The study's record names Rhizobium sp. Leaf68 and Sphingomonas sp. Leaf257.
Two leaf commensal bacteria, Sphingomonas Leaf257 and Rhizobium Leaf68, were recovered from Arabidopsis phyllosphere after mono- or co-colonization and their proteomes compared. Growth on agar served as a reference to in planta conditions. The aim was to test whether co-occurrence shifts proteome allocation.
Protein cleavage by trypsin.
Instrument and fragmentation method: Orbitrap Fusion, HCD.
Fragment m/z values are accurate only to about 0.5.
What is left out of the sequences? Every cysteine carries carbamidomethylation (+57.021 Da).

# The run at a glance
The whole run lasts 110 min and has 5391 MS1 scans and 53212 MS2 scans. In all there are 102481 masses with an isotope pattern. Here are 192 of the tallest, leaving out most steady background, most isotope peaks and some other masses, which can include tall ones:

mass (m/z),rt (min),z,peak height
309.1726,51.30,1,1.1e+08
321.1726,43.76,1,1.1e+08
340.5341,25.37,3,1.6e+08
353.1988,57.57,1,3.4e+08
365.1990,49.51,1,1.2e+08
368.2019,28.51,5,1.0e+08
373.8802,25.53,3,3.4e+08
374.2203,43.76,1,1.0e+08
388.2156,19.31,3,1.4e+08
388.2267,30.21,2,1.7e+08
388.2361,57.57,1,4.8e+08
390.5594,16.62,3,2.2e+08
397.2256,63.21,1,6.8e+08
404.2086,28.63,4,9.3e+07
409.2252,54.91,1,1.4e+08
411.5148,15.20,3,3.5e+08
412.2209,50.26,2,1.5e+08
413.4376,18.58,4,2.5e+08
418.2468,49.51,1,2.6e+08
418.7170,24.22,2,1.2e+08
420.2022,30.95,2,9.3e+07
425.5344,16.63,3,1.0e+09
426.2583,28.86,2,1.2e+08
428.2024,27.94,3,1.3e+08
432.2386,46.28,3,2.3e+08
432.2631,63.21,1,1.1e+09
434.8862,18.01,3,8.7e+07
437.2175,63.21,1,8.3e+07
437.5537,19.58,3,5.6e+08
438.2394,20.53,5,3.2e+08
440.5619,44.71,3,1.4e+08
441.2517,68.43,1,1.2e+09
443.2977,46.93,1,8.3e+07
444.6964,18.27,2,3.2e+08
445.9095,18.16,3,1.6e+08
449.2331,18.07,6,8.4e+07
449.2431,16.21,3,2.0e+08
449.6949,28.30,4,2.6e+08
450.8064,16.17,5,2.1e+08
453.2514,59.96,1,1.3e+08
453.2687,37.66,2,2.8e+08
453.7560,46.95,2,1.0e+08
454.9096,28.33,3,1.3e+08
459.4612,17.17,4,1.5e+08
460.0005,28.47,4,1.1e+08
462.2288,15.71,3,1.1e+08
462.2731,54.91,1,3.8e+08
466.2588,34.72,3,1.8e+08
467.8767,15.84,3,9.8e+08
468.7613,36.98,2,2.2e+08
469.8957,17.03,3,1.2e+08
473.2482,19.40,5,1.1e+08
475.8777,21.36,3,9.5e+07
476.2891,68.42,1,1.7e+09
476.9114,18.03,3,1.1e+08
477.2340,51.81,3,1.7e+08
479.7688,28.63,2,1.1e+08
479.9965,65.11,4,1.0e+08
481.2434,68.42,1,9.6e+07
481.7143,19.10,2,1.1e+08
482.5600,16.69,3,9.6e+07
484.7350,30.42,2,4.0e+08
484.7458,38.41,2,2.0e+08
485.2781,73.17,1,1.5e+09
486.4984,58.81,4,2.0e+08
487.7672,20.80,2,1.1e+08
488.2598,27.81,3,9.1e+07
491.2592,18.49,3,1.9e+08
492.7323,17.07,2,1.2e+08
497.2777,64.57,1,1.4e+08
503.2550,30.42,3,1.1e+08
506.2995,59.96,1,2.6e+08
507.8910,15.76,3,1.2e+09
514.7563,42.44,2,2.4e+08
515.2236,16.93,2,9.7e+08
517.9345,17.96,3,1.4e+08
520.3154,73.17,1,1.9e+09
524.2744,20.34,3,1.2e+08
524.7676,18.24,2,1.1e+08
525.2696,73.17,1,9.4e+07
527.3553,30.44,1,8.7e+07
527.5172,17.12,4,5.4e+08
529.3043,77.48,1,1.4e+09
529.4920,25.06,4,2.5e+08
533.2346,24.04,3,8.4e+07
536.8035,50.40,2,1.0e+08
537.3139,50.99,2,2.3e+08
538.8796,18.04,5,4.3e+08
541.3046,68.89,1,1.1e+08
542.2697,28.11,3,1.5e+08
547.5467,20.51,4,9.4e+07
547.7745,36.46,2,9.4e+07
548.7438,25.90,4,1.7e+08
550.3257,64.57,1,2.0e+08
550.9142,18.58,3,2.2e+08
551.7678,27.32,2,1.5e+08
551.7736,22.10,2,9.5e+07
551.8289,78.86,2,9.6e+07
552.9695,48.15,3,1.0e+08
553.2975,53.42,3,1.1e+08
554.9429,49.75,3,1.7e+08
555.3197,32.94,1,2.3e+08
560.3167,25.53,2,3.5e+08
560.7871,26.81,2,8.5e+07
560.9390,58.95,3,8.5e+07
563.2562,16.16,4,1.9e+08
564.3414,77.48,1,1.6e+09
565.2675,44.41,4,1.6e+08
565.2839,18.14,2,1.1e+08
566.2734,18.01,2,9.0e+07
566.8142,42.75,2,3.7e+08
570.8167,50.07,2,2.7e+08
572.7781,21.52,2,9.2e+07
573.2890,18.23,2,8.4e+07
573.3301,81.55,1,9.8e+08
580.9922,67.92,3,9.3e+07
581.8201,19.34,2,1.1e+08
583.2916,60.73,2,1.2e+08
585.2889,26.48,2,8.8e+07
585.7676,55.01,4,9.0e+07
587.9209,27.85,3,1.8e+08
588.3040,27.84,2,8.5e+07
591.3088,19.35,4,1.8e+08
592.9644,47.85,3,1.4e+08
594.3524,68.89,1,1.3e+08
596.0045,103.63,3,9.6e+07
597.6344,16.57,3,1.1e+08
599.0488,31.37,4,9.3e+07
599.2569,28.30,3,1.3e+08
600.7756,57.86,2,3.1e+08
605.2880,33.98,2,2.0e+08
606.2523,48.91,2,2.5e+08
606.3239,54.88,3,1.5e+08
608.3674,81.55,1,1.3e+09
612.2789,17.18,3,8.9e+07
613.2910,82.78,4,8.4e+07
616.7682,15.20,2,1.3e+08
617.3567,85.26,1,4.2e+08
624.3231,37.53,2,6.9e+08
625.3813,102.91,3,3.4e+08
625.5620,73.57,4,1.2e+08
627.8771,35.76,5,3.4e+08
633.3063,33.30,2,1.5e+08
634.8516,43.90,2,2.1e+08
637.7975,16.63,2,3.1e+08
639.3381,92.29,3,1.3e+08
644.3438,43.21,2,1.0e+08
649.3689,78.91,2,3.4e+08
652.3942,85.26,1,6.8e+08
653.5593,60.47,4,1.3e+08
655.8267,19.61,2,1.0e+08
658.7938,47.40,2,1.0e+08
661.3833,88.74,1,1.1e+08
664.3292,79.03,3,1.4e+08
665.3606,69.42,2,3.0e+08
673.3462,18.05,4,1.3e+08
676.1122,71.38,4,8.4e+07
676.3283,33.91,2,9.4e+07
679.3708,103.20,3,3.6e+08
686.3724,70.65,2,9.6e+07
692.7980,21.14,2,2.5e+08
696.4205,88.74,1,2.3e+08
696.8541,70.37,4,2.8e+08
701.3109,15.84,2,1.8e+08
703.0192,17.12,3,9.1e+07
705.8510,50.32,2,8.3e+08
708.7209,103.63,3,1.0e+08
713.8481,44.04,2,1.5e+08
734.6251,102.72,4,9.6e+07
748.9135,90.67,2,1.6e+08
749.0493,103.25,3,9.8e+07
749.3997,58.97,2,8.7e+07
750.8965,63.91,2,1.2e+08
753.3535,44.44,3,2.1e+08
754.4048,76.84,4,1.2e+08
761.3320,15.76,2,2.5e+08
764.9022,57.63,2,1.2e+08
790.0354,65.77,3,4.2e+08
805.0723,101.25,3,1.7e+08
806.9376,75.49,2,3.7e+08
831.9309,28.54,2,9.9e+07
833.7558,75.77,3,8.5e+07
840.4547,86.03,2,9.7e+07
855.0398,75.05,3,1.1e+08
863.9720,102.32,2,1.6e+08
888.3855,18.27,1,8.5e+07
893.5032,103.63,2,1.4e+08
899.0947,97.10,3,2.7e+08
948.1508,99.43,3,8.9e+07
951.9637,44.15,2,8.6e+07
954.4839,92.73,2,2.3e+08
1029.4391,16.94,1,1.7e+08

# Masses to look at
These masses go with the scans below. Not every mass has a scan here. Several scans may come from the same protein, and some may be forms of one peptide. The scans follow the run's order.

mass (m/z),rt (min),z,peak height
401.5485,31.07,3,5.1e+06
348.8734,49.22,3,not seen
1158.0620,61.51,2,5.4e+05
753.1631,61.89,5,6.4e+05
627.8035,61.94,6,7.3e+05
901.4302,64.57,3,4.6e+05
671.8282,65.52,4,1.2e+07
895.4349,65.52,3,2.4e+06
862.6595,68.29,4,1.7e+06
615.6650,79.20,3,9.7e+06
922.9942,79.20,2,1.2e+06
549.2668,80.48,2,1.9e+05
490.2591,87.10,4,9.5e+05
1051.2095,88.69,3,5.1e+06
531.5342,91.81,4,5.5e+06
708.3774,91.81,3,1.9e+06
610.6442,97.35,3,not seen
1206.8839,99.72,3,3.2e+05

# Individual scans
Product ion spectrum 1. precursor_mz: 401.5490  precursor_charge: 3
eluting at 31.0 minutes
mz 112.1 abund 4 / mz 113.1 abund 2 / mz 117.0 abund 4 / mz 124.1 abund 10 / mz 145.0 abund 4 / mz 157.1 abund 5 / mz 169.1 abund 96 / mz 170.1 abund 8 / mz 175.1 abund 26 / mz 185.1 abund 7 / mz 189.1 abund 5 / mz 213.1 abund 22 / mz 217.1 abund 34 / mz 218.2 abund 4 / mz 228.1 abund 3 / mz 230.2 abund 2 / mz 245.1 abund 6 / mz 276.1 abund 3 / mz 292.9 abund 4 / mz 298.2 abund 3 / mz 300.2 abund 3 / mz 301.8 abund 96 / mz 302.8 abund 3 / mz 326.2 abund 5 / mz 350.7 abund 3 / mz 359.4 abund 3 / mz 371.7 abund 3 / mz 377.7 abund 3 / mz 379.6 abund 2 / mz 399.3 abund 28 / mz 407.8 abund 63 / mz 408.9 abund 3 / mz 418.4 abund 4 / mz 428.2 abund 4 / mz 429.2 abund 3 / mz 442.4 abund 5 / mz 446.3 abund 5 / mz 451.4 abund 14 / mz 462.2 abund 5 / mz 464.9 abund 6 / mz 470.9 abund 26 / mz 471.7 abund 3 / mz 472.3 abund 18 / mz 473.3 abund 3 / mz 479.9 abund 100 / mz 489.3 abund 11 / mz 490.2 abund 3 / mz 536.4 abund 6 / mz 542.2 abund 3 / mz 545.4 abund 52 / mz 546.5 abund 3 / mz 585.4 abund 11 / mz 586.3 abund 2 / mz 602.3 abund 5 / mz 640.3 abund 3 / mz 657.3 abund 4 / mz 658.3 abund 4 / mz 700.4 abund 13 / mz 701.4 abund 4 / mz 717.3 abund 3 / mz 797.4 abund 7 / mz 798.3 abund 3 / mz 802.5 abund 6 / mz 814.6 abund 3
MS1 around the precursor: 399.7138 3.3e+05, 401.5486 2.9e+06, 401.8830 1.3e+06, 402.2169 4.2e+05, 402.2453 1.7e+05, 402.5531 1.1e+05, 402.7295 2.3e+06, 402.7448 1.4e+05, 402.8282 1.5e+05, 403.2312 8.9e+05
Ion assignments: 175.1 y1; 418.4 y3; 489.3 y4; 602.3 y5; 301.8 y5²⁺; 717.3 y6; 359.4 y6²⁺; 814.6 y7; 407.8 y7²⁺; 451.4 y8²⁺; 479.9 y9²⁺; 545.4 y10²⁺; 245.1 b2; 472.3 y4-NH3; 585.4 y5-NH3; 700.4 y6-NH3; 470.9 y9-H2O²⁺; 217.1 a2; 473.3 y4-NH3 M+1; 490.2 y4 M+1; 586.3 y5-NH3 M+1; 701.4 y6-NH3 M+1
Match: LMGSPDIASRR (99%)

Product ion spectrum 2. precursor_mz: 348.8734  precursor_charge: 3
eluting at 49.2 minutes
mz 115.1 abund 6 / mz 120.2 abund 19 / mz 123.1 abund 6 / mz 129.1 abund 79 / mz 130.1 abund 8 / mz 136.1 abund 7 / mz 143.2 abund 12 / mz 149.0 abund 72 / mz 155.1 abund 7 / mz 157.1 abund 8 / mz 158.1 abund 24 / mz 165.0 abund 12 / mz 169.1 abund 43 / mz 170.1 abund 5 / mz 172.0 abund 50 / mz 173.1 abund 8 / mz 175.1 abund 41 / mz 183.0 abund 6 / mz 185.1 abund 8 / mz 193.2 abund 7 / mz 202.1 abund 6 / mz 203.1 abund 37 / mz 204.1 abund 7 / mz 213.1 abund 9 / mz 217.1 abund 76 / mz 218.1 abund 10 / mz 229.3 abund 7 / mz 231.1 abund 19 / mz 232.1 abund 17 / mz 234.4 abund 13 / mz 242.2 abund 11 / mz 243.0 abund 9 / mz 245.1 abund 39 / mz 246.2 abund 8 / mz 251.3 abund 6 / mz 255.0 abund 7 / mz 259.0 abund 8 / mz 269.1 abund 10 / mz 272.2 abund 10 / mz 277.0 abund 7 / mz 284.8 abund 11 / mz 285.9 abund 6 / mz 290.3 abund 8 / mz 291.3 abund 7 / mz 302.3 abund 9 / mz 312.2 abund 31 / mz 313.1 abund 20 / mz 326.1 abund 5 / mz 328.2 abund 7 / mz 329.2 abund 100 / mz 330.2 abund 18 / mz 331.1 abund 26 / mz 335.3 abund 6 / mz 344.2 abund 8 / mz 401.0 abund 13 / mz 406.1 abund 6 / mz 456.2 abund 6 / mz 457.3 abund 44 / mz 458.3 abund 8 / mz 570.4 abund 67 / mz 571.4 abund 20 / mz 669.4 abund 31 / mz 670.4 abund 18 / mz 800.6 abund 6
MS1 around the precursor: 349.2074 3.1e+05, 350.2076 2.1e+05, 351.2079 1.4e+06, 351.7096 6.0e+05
Ion assignments: 175.1 y1; 232.1 y2; 329.2 y3; 570.4 y5; 669.4 y6; 335.3 y6²⁺; 800.6 y7; 401.0 y7²⁺; 245.1 b2; 157.1 y1-H2O; 158.1 y1-NH3; 312.2 y3-NH3; 217.1 a2; 457.3 y4 or y8²⁺; 571.4 y5 M+1; 670.4 y6 M+1
Match: MLMVLKPGR (99%)

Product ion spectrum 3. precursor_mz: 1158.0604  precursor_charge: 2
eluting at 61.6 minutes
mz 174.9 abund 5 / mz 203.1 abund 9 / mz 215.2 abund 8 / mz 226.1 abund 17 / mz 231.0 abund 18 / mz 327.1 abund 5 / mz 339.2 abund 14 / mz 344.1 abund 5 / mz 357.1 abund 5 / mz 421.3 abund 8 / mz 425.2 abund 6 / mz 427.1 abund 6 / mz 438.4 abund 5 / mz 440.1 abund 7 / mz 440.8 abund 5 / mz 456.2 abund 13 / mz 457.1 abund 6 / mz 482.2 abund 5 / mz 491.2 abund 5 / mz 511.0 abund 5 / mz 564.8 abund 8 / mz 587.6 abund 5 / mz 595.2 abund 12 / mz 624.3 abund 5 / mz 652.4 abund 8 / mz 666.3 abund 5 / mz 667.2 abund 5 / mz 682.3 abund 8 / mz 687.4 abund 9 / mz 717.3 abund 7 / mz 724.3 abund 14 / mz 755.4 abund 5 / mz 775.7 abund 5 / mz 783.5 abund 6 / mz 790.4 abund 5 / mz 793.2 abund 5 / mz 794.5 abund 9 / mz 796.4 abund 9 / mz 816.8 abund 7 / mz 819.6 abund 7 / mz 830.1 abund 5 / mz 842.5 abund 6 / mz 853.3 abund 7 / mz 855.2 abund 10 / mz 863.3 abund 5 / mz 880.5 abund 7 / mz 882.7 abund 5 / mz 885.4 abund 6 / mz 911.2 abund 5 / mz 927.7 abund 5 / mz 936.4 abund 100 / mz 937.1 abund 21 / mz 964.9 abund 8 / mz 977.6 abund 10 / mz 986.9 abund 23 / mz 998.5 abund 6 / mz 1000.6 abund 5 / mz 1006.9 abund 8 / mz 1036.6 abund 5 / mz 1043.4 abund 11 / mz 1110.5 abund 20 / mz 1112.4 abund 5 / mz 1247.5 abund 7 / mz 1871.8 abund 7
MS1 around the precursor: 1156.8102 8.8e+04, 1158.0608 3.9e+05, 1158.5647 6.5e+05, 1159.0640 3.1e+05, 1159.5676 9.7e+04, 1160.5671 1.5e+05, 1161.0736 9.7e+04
Ion assignments: 174.9 y1; 595.2 y4; 724.3 y5; 853.3 y6; 1110.5 y9; 1247.5 y10; 624.3 y10²⁺; 717.3 y12²⁺; 986.9 y17²⁺; 1043.4 y18²⁺; 231.0 b2; 344.1 b3; 783.5 b7; 882.7 b8; 796.4 b15²⁺; 977.6 y17-H2O²⁺; 427.1 b4-H2O; 652.4 b6-H2O; 203.1 a2; 755.4 a7; 936.4 b9-NH3 or y16²⁺
Match: TEITPQIVADHGLSEEEYQR (99%)

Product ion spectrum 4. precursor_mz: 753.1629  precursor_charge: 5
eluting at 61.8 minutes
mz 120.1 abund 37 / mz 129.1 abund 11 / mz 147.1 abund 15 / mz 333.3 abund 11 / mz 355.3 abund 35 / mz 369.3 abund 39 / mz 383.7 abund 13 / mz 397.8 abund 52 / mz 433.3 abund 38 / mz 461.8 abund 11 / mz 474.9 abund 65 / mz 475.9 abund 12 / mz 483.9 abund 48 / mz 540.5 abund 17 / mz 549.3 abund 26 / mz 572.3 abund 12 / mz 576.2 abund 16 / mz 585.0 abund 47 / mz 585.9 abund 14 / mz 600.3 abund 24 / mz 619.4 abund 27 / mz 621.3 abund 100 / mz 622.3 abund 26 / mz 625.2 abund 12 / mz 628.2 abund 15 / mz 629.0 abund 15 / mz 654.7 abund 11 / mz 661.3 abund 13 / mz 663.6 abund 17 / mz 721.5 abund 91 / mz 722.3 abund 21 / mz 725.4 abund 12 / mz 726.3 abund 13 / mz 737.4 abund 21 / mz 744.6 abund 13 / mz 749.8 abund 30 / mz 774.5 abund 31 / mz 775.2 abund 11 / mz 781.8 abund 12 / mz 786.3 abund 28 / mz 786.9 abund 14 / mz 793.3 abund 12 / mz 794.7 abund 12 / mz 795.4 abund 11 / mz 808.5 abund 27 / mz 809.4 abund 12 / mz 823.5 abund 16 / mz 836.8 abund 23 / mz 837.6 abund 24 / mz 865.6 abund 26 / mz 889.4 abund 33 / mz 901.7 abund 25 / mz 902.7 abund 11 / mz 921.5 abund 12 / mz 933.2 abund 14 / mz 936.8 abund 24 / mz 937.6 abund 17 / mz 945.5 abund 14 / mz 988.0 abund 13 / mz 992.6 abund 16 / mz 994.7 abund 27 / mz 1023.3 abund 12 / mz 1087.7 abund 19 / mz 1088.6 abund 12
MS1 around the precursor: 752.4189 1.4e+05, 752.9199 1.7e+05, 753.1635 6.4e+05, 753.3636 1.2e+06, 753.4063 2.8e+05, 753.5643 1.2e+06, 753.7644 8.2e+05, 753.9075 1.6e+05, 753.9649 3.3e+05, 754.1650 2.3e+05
Ion assignments: 147.1 y1; 621.3 y5; 793.3 y7; 901.7 y16²⁺; 994.7 y18²⁺; 1087.7 y20²⁺; 774.5 y21³⁺; 889.4 y25³⁺; 600.3 b6; 737.4 b7; 369.3 b7²⁺; 397.8 b8²⁺; 433.3 b9²⁺; 483.9 b10²⁺; 549.3 b11²⁺; 585.0 b12²⁺; 721.5 b15²⁺; 823.5 b17²⁺; 945.5 b19²⁺; 129.1 y1-H2O; 865.6 b9 or y24³⁺; 749.8 precursor-H2O⁵⁺; 120.1 immonium F; 622.3 y5 M+1
Match: TGRDGIHGATMASADFGEDAEAKRPTVQVGDPFTEK (99%)

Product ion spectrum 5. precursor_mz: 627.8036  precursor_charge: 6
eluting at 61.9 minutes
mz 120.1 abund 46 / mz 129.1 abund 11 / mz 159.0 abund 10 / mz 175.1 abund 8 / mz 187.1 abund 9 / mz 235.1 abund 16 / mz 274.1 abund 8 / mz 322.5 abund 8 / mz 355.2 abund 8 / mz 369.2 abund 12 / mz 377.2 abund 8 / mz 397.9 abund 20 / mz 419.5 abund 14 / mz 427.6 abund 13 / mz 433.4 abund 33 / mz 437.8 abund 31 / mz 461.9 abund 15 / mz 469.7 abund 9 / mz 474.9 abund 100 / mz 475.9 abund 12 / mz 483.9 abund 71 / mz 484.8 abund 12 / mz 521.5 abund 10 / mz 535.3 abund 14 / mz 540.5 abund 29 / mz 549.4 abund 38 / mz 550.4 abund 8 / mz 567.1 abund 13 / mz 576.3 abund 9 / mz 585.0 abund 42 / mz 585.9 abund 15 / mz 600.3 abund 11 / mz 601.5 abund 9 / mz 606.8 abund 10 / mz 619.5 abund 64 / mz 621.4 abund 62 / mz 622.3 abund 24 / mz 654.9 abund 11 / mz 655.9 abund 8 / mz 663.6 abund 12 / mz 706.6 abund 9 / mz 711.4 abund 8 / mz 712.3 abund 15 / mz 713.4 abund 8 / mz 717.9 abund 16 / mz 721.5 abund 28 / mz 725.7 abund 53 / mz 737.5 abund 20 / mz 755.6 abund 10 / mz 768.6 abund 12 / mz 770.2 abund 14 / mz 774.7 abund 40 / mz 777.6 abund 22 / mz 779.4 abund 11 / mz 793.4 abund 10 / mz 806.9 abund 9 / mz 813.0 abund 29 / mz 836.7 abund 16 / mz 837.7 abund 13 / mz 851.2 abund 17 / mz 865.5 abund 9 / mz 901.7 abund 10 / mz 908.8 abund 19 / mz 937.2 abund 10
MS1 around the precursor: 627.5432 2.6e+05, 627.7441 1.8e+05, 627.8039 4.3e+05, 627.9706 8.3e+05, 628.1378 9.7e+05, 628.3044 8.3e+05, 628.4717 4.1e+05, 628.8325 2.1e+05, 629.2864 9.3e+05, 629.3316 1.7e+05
Same neutral mass as scan 4, at another charge and at about the same time. Recurring here: that scan's b10²⁺, b11²⁺, b12²⁺, b15²⁺, y5, y7, y16²⁺ and y21³⁺.
Ion assignments: 377.2 y3; 621.4 y5; 793.4 y7; 901.7 y16²⁺; 706.6 y19³⁺; 725.7 y20³⁺; 774.7 y21³⁺; 813.0 y22³⁺; 159.0 b2; 600.3 b6; 397.9 b8²⁺; 865.5 b9; 433.4 b9²⁺; 483.9 b10²⁺; 549.4 b11²⁺; 585.0 b12²⁺; 721.5 b15²⁺; 129.1 y1-H2O; 737.5 b7 or y13²⁺; 120.1 immonium F; 622.3 y5 M+1
Match: TGRDGIHGATMASADFGEDAEAKRPTVQVGDPFTEK (99%)

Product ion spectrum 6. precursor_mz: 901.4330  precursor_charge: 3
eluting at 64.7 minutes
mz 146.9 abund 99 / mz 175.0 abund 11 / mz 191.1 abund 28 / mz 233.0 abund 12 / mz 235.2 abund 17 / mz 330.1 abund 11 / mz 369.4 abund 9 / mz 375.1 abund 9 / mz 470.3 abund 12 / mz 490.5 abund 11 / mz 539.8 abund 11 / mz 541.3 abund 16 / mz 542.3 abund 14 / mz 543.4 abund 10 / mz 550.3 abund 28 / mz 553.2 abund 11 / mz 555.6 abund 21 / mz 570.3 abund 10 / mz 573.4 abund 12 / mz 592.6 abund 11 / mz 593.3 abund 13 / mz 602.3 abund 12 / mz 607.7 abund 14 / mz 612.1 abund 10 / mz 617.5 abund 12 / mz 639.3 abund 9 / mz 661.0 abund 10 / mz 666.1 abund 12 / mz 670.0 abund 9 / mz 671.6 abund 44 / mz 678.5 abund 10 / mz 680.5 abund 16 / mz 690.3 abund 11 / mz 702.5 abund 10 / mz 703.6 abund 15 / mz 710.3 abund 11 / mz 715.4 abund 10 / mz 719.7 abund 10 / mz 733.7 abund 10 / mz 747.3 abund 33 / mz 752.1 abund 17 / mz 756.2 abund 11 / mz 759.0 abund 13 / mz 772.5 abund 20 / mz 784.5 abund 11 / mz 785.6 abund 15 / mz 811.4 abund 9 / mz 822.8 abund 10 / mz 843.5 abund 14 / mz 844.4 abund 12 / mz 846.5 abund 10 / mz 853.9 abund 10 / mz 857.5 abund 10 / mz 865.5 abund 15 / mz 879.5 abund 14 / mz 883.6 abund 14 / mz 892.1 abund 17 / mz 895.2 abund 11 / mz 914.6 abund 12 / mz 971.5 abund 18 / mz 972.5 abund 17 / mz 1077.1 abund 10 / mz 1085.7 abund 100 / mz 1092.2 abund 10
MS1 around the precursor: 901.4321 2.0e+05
Ion assignments: 175.0 y1; 772.5 y8; 843.5 y9; 914.6 y10; 971.5 y11; 680.5 y14²⁺; 865.5 b14²⁺; 550.3 y12²⁺ or b9²⁺
Match: M[+15.9949]ESHNHPSYIEPYQGAATGVGGILR with an M+2 precursor (85%)

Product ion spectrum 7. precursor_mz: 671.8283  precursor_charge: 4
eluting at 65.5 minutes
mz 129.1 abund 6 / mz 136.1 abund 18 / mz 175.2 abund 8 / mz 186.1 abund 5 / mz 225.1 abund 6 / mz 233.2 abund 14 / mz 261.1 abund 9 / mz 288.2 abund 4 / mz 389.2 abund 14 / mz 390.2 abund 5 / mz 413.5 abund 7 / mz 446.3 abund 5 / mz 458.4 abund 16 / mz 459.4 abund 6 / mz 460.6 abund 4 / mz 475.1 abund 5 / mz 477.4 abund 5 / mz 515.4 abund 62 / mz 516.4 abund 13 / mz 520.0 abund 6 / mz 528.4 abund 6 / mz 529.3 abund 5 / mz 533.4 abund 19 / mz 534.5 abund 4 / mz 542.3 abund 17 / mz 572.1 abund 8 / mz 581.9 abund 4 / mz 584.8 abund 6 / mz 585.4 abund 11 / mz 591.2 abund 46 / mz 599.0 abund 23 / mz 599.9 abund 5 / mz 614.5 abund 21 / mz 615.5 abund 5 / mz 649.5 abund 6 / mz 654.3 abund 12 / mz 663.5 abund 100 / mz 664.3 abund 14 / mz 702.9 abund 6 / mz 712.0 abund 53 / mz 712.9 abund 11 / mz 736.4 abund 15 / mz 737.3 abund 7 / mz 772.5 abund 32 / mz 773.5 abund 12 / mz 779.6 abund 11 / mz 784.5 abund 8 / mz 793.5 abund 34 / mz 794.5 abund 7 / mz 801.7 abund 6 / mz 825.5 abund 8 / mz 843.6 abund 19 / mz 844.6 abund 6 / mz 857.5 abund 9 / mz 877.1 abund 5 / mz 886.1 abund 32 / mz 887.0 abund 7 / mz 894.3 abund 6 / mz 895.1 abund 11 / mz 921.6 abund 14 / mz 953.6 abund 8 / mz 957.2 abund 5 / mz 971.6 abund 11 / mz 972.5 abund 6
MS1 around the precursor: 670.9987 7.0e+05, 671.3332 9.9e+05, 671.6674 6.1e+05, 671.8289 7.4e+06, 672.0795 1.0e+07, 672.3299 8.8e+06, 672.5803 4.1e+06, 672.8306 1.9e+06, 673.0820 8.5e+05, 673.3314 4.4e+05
Ion assignments: 175.2 y1; 288.2 y2; 458.4 y4; 515.4 y5; 614.5 y6; 772.5 y8; 843.6 y9; 971.6 y11; 801.7 y16²⁺; 261.1 b2; 736.4 b6; 542.3 b9²⁺; 599.0 b10²⁺; 663.5 b11²⁺; 712.0 b12²⁺; 793.5 b13²⁺; 857.5 b14²⁺; 886.1 b15²⁺; 591.2 b15³⁺; 921.6 b16²⁺; 957.2 b17²⁺; 825.5 y9-H2O; 953.6 y11-H2O; 784.5 b13-H2O²⁺; 233.2 a2; 136.1 immonium Y; 459.4 y4 M+1; 516.4 y5 M+1; 615.5 y6 M+1; 737.3 b6 M+1; 773.5 y8 M+1; 844.6 y9 M+1; 972.5 y11 M+1
Match: MESHNHPSYIEPYQGAATGVGGILR (99%)

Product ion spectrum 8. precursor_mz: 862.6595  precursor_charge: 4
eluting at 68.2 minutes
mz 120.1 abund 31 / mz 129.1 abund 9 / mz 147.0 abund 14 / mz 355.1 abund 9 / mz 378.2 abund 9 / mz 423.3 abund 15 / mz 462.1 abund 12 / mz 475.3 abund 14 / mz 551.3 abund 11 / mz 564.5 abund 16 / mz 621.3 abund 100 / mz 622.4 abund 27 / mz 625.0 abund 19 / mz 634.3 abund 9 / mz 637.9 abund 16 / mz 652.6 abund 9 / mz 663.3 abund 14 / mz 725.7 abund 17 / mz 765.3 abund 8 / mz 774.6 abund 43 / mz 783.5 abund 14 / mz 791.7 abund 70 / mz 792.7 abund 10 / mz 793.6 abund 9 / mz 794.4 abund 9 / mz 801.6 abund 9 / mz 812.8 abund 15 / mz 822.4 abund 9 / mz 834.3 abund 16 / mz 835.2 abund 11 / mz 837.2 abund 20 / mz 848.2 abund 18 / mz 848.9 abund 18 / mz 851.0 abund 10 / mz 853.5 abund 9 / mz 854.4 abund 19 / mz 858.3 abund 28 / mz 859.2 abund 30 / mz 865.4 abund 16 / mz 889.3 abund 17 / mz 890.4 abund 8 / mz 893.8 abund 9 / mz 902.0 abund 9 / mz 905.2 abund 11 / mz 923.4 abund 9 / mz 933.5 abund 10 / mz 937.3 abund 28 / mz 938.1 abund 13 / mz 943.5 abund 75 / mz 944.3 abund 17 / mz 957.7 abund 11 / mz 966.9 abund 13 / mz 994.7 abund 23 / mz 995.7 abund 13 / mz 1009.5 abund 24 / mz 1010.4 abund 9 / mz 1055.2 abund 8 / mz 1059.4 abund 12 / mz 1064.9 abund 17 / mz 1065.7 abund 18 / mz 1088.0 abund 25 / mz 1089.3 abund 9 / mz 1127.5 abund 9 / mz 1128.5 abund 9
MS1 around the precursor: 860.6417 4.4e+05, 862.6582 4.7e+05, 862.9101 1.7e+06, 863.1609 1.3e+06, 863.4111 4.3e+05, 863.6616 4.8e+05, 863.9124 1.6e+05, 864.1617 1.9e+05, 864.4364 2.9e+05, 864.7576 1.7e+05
Relative to scan 5, this peptide measures about 314.17 Da lighter. Recurring here: scan 5's y5, y20³⁺ and y21³⁺. Moved by the same mass, divided by the ion's charge: scan 5's b9 to 551.3 (b6 here), b15²⁺ to 564.5 (b12²⁺ here).
Ion assignments: 147.0 y1; 621.3 y5; 801.6 y14²⁺; 994.7 y18²⁺; 1059.4 y19²⁺; 1088.0 y20²⁺; 725.7 y20³⁺; 774.6 y21³⁺; 889.3 y25³⁺; 1009.5 y29³⁺; 1055.2 y30³⁺; 423.3 b4; 551.3 b6; 783.5 b8; 854.4 b9; 1127.5 b12; 564.5 b12²⁺; 637.9 b13²⁺; 943.5 b28³⁺; 129.1 y1-H2O; 634.3 b7-H2O; 765.3 b8-H2O; 923.4 b10-H2O; 858.3 precursor-H2O⁴⁺; 120.1 immonium F; 622.4 y5 M+1
Match: DGIHGATMASADFGEDAEAKRPTVQVGDPFTEK (99%)

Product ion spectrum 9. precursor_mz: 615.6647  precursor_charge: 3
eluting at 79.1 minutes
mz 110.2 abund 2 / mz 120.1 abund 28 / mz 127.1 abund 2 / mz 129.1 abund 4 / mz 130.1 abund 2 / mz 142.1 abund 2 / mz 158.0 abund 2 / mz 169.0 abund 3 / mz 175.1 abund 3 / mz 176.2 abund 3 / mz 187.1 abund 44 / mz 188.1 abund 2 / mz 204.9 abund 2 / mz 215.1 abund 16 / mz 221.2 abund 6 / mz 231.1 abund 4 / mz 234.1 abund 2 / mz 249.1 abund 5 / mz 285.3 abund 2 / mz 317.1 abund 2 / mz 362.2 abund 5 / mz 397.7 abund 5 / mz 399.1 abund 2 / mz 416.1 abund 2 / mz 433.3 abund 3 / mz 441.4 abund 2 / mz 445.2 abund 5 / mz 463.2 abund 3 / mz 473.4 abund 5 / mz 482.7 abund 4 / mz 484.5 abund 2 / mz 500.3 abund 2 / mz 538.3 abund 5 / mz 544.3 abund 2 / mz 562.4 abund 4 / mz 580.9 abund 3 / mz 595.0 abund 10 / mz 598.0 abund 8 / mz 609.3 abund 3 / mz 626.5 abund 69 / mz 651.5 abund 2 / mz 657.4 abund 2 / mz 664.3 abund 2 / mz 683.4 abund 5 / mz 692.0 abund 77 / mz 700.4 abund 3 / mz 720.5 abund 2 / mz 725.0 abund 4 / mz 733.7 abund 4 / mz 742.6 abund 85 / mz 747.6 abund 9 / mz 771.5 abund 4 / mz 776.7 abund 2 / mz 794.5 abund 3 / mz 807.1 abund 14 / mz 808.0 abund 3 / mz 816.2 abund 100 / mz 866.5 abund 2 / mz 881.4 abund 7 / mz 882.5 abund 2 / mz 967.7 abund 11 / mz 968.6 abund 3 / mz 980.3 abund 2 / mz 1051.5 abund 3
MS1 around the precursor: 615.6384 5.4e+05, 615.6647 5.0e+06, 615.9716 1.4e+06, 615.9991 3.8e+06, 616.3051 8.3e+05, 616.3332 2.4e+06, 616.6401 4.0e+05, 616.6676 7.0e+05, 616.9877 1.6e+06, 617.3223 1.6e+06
Ion assignments: 175.1 y1; 473.4 y4; 700.4 y6; 771.5 y7; 967.7 y9; 562.4 y10²⁺; 598.0 y11²⁺; 626.5 y12²⁺; 692.0 y13²⁺; 742.6 y14²⁺; 816.2 y15²⁺; 215.1 b2; 362.2 b3; 463.2 b4; 807.1 y15-H2O²⁺; 187.1 a2; 120.1 immonium F; 968.6 y9 M+1
Match: DVFTMGARPVANLNALR (99%)

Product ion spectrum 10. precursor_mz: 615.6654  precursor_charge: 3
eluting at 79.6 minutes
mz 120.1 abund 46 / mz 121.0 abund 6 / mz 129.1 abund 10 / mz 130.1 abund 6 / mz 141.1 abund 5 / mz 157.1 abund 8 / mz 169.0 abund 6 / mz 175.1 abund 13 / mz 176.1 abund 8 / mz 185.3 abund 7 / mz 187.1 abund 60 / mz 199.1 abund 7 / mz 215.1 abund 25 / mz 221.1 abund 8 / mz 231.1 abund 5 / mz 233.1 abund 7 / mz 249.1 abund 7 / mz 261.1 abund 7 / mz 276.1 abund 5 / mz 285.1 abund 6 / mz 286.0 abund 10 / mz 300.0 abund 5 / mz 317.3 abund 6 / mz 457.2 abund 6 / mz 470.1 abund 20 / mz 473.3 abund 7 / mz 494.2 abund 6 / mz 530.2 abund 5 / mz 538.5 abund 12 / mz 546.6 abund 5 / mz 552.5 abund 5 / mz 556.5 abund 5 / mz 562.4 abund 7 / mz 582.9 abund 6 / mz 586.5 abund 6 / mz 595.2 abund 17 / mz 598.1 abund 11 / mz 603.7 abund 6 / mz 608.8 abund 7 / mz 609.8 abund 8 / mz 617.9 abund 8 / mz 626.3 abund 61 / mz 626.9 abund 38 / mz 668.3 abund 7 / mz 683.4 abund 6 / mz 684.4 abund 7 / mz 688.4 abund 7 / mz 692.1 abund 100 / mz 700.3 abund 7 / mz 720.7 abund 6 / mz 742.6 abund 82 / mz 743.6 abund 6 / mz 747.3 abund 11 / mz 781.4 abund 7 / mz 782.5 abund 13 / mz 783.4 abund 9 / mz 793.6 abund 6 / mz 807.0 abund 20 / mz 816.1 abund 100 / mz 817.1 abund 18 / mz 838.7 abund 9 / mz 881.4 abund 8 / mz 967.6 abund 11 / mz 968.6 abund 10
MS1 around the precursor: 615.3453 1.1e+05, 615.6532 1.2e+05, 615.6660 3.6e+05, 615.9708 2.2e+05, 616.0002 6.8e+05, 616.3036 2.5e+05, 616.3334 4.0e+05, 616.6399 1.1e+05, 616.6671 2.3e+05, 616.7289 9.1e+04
The same precursor as scan 9 and at about the same time. The peaks in common include scan 9's y6, y9, y10²⁺, y11²⁺, y12²⁺, y13²⁺, y14²⁺ and y15²⁺.
Ion assignments: 175.1 y1; 473.3 y4; 586.5 y5; 700.3 y6; 967.6 y9; 562.4 y10²⁺; 598.1 y11²⁺; 626.3 y12²⁺; 692.1 y13²⁺; 742.6 y14²⁺; 816.1 y15²⁺; 215.1 b2; 157.1 y1-H2O; 807.0 y15-H2O²⁺; 187.1 a2; 120.1 immonium F
Match: DVFTMGARPVANLNALR (99%)

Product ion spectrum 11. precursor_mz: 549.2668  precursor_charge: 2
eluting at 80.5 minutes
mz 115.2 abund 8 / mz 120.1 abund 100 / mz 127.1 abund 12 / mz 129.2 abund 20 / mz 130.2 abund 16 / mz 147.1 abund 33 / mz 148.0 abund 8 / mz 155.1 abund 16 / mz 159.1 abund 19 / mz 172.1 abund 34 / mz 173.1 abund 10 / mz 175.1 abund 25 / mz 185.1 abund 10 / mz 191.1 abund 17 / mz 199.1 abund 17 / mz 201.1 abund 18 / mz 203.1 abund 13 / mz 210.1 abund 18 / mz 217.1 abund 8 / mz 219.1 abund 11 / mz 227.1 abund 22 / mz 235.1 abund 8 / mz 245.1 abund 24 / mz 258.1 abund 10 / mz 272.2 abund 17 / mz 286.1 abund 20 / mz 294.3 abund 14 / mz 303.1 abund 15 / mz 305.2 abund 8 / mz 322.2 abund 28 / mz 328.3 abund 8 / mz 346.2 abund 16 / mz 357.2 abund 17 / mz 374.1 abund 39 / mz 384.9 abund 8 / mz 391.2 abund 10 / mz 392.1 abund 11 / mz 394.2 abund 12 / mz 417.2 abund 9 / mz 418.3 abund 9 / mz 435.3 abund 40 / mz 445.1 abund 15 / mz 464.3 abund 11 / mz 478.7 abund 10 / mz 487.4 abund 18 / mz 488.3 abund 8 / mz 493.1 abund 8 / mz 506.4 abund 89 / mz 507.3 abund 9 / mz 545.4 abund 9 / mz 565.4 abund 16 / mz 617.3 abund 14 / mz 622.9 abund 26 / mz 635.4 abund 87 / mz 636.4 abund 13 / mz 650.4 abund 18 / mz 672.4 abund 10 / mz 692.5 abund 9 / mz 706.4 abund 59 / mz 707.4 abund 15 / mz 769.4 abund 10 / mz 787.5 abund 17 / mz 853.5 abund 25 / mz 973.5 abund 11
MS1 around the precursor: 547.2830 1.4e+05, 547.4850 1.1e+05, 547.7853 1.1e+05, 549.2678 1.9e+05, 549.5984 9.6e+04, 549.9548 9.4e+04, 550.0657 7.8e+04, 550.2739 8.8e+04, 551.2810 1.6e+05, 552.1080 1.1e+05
Ion assignments: 175.1 y1; 322.2 y2; 435.3 y3; 506.4 y4; 635.4 y5; 706.4 y6; 853.5 y7; 245.1 b2; 392.1 b3; 305.2 y2-NH3; 227.1 b2-H2O; 374.1 b3-H2O; 445.1 b4-H2O; 217.1 a2; 120.1 immonium F; 507.3 y4 M+1; 636.4 y5 M+1; 707.4 y6 M+1
Match: EDFAEAIFR (99%)

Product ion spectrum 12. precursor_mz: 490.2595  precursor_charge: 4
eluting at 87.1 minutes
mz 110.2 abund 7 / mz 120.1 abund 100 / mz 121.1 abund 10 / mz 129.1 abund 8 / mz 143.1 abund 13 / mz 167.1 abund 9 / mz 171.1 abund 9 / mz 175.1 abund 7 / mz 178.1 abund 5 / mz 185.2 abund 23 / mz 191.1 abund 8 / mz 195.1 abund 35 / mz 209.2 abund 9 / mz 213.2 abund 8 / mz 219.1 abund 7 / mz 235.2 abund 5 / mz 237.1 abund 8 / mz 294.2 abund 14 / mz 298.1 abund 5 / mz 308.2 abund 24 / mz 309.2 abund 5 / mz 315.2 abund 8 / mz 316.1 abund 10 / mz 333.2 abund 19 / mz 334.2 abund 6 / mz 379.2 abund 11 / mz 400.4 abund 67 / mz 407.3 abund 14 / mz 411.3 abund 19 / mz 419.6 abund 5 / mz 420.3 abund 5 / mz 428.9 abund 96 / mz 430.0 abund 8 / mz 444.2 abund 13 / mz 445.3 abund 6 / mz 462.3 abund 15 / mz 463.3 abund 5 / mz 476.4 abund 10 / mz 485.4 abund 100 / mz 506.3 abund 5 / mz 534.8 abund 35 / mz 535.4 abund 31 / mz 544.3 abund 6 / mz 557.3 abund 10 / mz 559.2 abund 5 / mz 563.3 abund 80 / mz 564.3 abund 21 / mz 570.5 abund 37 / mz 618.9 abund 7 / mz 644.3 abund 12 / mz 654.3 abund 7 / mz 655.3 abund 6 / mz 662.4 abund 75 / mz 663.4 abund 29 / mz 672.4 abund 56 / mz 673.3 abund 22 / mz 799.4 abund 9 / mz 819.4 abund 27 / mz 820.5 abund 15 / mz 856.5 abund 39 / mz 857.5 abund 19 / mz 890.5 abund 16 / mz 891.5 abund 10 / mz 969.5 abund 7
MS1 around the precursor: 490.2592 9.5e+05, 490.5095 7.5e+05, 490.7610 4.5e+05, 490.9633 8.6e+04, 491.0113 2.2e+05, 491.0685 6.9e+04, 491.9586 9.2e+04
Ion assignments: 175.1 y1; 333.2 y3; 167.1 y3²⁺; 462.3 y4; 563.3 y5; 662.4 y6; 799.4 y7; 400.4 y7²⁺; 856.5 y8; 428.9 y8²⁺; 969.5 y9; 485.4 y9²⁺; 534.8 y10²⁺; 570.5 y11²⁺; 315.2 b2; 444.2 b3; 557.3 b4; 672.4 b5; 819.4 b6; 890.5 b7; 316.1 y3-NH3; 476.4 y9-H2O²⁺; 298.1 b2-NH3; 654.3 b5-H2O; 110.2 immonium H; 120.1 immonium F; 463.3 y4 M+1; 564.3 y5 M+1; 663.4 y6 M+1; 673.3 b5 M+1; 820.5 b6 M+1; 857.5 y8 M+1; 891.5 b7 M+1
Match: KWELDFAVIGHVTETGR (99%)

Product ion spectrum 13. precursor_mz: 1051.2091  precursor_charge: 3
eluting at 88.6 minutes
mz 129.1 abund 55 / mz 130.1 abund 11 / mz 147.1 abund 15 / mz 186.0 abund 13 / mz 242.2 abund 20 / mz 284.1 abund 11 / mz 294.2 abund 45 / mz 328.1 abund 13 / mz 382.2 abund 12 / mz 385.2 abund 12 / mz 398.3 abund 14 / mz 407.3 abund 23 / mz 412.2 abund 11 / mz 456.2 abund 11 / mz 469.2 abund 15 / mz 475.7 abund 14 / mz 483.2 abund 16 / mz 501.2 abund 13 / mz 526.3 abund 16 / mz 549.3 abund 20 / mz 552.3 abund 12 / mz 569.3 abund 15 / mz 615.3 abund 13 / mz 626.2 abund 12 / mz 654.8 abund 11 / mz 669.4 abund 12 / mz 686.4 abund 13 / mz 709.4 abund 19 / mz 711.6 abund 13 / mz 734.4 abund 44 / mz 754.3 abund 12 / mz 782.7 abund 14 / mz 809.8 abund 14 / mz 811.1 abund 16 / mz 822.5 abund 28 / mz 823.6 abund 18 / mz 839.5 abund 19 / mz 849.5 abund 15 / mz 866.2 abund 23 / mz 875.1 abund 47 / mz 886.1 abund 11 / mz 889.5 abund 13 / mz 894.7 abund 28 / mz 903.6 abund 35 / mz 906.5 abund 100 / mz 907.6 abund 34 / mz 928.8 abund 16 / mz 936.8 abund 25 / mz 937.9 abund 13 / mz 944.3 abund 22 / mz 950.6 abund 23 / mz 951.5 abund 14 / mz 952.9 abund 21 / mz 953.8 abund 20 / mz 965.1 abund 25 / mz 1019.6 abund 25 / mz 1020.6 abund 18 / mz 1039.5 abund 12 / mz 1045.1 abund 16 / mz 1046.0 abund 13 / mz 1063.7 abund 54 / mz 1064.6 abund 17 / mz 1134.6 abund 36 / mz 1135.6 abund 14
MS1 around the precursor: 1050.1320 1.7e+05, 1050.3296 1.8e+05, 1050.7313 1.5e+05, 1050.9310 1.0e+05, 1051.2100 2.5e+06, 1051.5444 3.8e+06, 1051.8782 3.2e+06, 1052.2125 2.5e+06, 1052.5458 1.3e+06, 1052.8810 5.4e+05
Ion assignments: 147.1 y1; 294.2 y2; 407.3 y3; 549.3 y5; 734.4 y7; 849.5 y8; 906.5 y9; 1019.6 y10; 1134.6 y11; 936.8 y19²⁺; 965.1 y20²⁺; 1045.1 y21²⁺; 242.2 b2; 569.3 b5; 950.6 b9; 475.7 b9²⁺; 1063.7 b10; 782.7 b15²⁺; 839.5 b16²⁺; 875.1 b17²⁺; 903.6 b18²⁺; 952.9 b19²⁺; 129.1 y1-H2O; 889.5 y9-NH3; 552.3 b5-NH3; 907.6 y9 M+1; 951.5 b9 M+1; 1020.6 y10 M+1; 1064.6 b10 M+1; 1135.6 y11 M+1
Match: KLPTEGPQVICGPGENAGVIDIGDGQAAIFK (99%)

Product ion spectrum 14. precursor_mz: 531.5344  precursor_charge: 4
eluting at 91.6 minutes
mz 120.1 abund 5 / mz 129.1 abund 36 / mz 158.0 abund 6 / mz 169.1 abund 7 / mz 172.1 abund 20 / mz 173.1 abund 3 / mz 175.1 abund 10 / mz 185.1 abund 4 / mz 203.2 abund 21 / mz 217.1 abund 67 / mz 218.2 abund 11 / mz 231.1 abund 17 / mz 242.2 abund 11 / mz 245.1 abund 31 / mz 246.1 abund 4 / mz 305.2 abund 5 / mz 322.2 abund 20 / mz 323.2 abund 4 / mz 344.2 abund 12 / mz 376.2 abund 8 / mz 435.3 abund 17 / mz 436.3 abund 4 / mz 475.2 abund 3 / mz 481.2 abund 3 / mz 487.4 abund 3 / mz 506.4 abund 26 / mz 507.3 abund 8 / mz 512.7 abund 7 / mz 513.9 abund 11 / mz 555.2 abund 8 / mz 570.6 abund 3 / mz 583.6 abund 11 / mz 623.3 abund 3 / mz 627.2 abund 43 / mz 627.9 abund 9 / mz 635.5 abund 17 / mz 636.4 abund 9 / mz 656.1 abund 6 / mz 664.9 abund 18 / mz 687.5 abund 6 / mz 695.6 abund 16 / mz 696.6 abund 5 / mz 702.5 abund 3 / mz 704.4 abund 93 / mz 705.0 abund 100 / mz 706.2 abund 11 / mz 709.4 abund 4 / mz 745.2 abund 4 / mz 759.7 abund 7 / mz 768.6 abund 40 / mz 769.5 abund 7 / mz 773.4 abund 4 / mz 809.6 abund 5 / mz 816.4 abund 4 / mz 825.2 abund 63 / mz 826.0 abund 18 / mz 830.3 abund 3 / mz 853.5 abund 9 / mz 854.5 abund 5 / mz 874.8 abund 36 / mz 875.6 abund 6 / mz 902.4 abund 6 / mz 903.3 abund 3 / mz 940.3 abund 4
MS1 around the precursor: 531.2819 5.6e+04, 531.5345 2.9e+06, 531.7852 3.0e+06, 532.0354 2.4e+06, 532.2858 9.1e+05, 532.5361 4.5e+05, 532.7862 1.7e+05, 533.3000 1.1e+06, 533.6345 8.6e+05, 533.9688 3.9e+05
Relative to scan 11, this peptide measures about 1025.59 Da heavier. Recurring here: scan 11's y1, y2, y3, y4, y5 and y7.
Ion assignments: 175.1 y1; 322.2 y2; 435.3 y3; 506.4 y4; 635.5 y5; 853.5 y7; 656.1 y11²⁺; 704.4 y12²⁺; 768.6 y13²⁺; 825.2 y14²⁺; 874.8 y15²⁺; 583.6 y15³⁺; 664.9 y17³⁺; 245.1 b2; 376.2 b3; 475.2 b4; 513.9 b9²⁺; 709.4 b12²⁺; 809.6 b14²⁺; 305.2 y2-NH3; 217.1 a2; 627.2 y10²⁺ or y16³⁺; 120.1 immonium F; 436.3 y3 M+1; 507.3 y4 M+1; 636.4 y5 M+1; 854.5 y7 M+1
Match: MLMVLKPGREDFAEAIFR (99%)

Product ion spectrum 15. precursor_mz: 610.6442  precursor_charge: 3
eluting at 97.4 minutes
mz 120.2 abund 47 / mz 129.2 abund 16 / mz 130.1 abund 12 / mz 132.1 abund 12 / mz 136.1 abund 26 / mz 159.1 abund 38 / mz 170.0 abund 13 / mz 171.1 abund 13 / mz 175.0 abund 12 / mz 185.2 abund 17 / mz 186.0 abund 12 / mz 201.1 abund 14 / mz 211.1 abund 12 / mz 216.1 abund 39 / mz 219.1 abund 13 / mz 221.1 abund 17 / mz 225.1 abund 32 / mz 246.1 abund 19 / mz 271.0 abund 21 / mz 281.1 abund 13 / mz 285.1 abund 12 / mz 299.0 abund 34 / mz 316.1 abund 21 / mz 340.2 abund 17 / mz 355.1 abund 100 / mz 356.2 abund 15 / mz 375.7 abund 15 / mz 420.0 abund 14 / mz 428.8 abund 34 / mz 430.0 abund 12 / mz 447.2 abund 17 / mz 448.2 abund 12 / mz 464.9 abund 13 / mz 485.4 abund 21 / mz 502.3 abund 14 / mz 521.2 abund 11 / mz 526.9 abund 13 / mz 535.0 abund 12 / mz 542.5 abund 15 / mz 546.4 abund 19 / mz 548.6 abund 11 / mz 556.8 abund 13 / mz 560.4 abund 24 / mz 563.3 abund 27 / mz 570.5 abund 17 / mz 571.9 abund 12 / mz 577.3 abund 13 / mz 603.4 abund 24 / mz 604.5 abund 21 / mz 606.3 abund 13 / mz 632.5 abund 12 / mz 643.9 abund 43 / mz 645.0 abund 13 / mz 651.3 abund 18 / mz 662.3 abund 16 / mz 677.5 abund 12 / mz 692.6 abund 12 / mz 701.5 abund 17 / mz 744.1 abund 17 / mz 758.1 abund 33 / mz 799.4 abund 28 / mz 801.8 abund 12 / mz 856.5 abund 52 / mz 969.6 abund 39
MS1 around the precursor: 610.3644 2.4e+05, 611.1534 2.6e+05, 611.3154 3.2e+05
Relative to scan 12, this peptide measures about 128.10 Da lighter. Shared peaks include that scan's y6, y7, y8, y8²⁺, y9, y9²⁺, y10²⁺ and y11²⁺. Moved by the same mass: that scan's b3 to 316.1 (b2 here).
Ion assignments: 175.0 y1; 563.3 y5; 662.3 y6; 799.4 y7; 856.5 y8; 428.8 y8²⁺; 969.6 y9; 485.4 y9²⁺; 535.0 y10²⁺; 570.5 y11²⁺; 643.9 y12²⁺; 701.5 y13²⁺; 758.1 y14²⁺; 316.1 b2; 120.2 immonium F; 159.1 immonium W
Match: WELDFAVIGHVTETGR (99%)

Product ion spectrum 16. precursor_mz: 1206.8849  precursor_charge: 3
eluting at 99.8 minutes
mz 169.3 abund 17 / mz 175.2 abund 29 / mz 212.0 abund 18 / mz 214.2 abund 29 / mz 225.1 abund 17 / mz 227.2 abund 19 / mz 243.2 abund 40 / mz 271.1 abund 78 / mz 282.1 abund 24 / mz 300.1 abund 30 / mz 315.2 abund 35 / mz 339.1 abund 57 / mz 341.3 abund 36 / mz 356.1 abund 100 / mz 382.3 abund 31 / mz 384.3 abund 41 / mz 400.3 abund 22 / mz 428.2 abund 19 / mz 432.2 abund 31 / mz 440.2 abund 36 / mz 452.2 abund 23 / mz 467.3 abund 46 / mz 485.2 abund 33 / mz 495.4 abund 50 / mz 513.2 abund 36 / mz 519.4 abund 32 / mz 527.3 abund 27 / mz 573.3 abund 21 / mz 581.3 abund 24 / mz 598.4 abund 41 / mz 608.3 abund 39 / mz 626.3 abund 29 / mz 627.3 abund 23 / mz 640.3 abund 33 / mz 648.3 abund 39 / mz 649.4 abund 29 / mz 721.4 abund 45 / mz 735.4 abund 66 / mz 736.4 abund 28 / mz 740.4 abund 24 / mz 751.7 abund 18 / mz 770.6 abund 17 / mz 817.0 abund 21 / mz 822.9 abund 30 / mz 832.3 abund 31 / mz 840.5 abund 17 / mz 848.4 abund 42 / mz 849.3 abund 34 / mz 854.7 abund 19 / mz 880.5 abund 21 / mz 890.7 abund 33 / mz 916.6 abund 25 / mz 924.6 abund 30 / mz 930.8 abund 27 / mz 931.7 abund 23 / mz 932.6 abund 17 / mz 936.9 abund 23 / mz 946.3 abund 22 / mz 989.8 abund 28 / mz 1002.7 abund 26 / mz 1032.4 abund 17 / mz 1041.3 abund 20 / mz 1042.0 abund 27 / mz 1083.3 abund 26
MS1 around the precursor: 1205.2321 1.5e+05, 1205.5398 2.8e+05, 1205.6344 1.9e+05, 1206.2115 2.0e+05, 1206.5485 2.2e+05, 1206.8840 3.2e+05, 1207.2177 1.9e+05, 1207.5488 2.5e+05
Ion assignments: 175.2 y1; 432.2 y3; 519.4 y4; 648.3 y5; 735.4 y6; 848.4 y7; 916.6 y23³⁺; 214.2 b3; 271.1 b4; 384.3 b5; 513.2 b6; 626.3 b7; 721.4 b8-H2O; 736.4 y6 M+1
Match: GGVGIELIMDDVPQREEGMTAYEM[+15.9949]MLSESQER with an M+2 precursor (35%); or GGVGIELIMDDVPQREEGMTAYEMM[+15.9949]LSESQER with an M+2 precursor (30%); or GGVGIELIMDDVPQREEGM[+15.9949]TAYEMMLSESQER with an M+2 precursor (15%); or GGVGIELIM[+15.9949]DDVPQREEGMTAYEMMLSESQER with an M+2 precursor (5%)
Positional isomers that this scan does not fully resolve.

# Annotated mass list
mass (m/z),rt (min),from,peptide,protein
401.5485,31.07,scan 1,LMGSPDIASRR,purL
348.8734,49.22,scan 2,MLMVLKPGR,purL
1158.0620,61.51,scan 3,TEITPQIVADHGLSEEEYQR,purL
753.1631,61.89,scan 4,TGRDGIHGATMASADFGEDAEAKRPTVQVGDPFTEK,purL
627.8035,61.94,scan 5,TGRDGIHGATMASADFGEDAEAKRPTVQVGDPFTEK,purL
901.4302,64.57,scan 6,M[+15.9949]ESHNHPSYIEPYQGAATGVGGILR with an M+2 precursor,purL
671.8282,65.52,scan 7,MESHNHPSYIEPYQGAATGVGGILR,purL
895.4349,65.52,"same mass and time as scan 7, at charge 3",MESHNHPSYIEPYQGAATGVGGILR,purL
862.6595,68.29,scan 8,DGIHGATMASADFGEDAEAKRPTVQVGDPFTEK,purL
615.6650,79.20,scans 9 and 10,DVFTMGARPVANLNALR,purL
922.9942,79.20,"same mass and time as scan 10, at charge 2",DVFTMGARPVANLNALR,purL
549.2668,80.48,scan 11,EDFAEAIFR,purL
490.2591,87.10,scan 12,KWELDFAVIGHVTETGR,purL
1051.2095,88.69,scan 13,KLPTEGPQVICGPGENAGVIDIGDGQAAIFK,purL
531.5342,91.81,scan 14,MLMVLKPGREDFAEAIFR,purL
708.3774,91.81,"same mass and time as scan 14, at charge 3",MLMVLKPGREDFAEAIFR,purL
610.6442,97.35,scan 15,WELDFAVIGHVTETGR,purL
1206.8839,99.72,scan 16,GGVGIELIMDDVPQREEGMTAYEM[+15.9949]MLSESQER with an M+2 precursor (site uncertain),purL

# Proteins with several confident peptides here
- Scans 1, 2, 3, 4, 5, 6, 7, 8, 9, 10, 11, 12, 13, 14, 15 and 16: 13 peptides of Phosphoribosylformylglycinamidine synthase subunit PurL (purL, A0A147IQ21, Sphingomonas sanguinis). These scans cover residues 2-21, 57-129, 209-244, 281-347 and 400-410 of its 741 residues.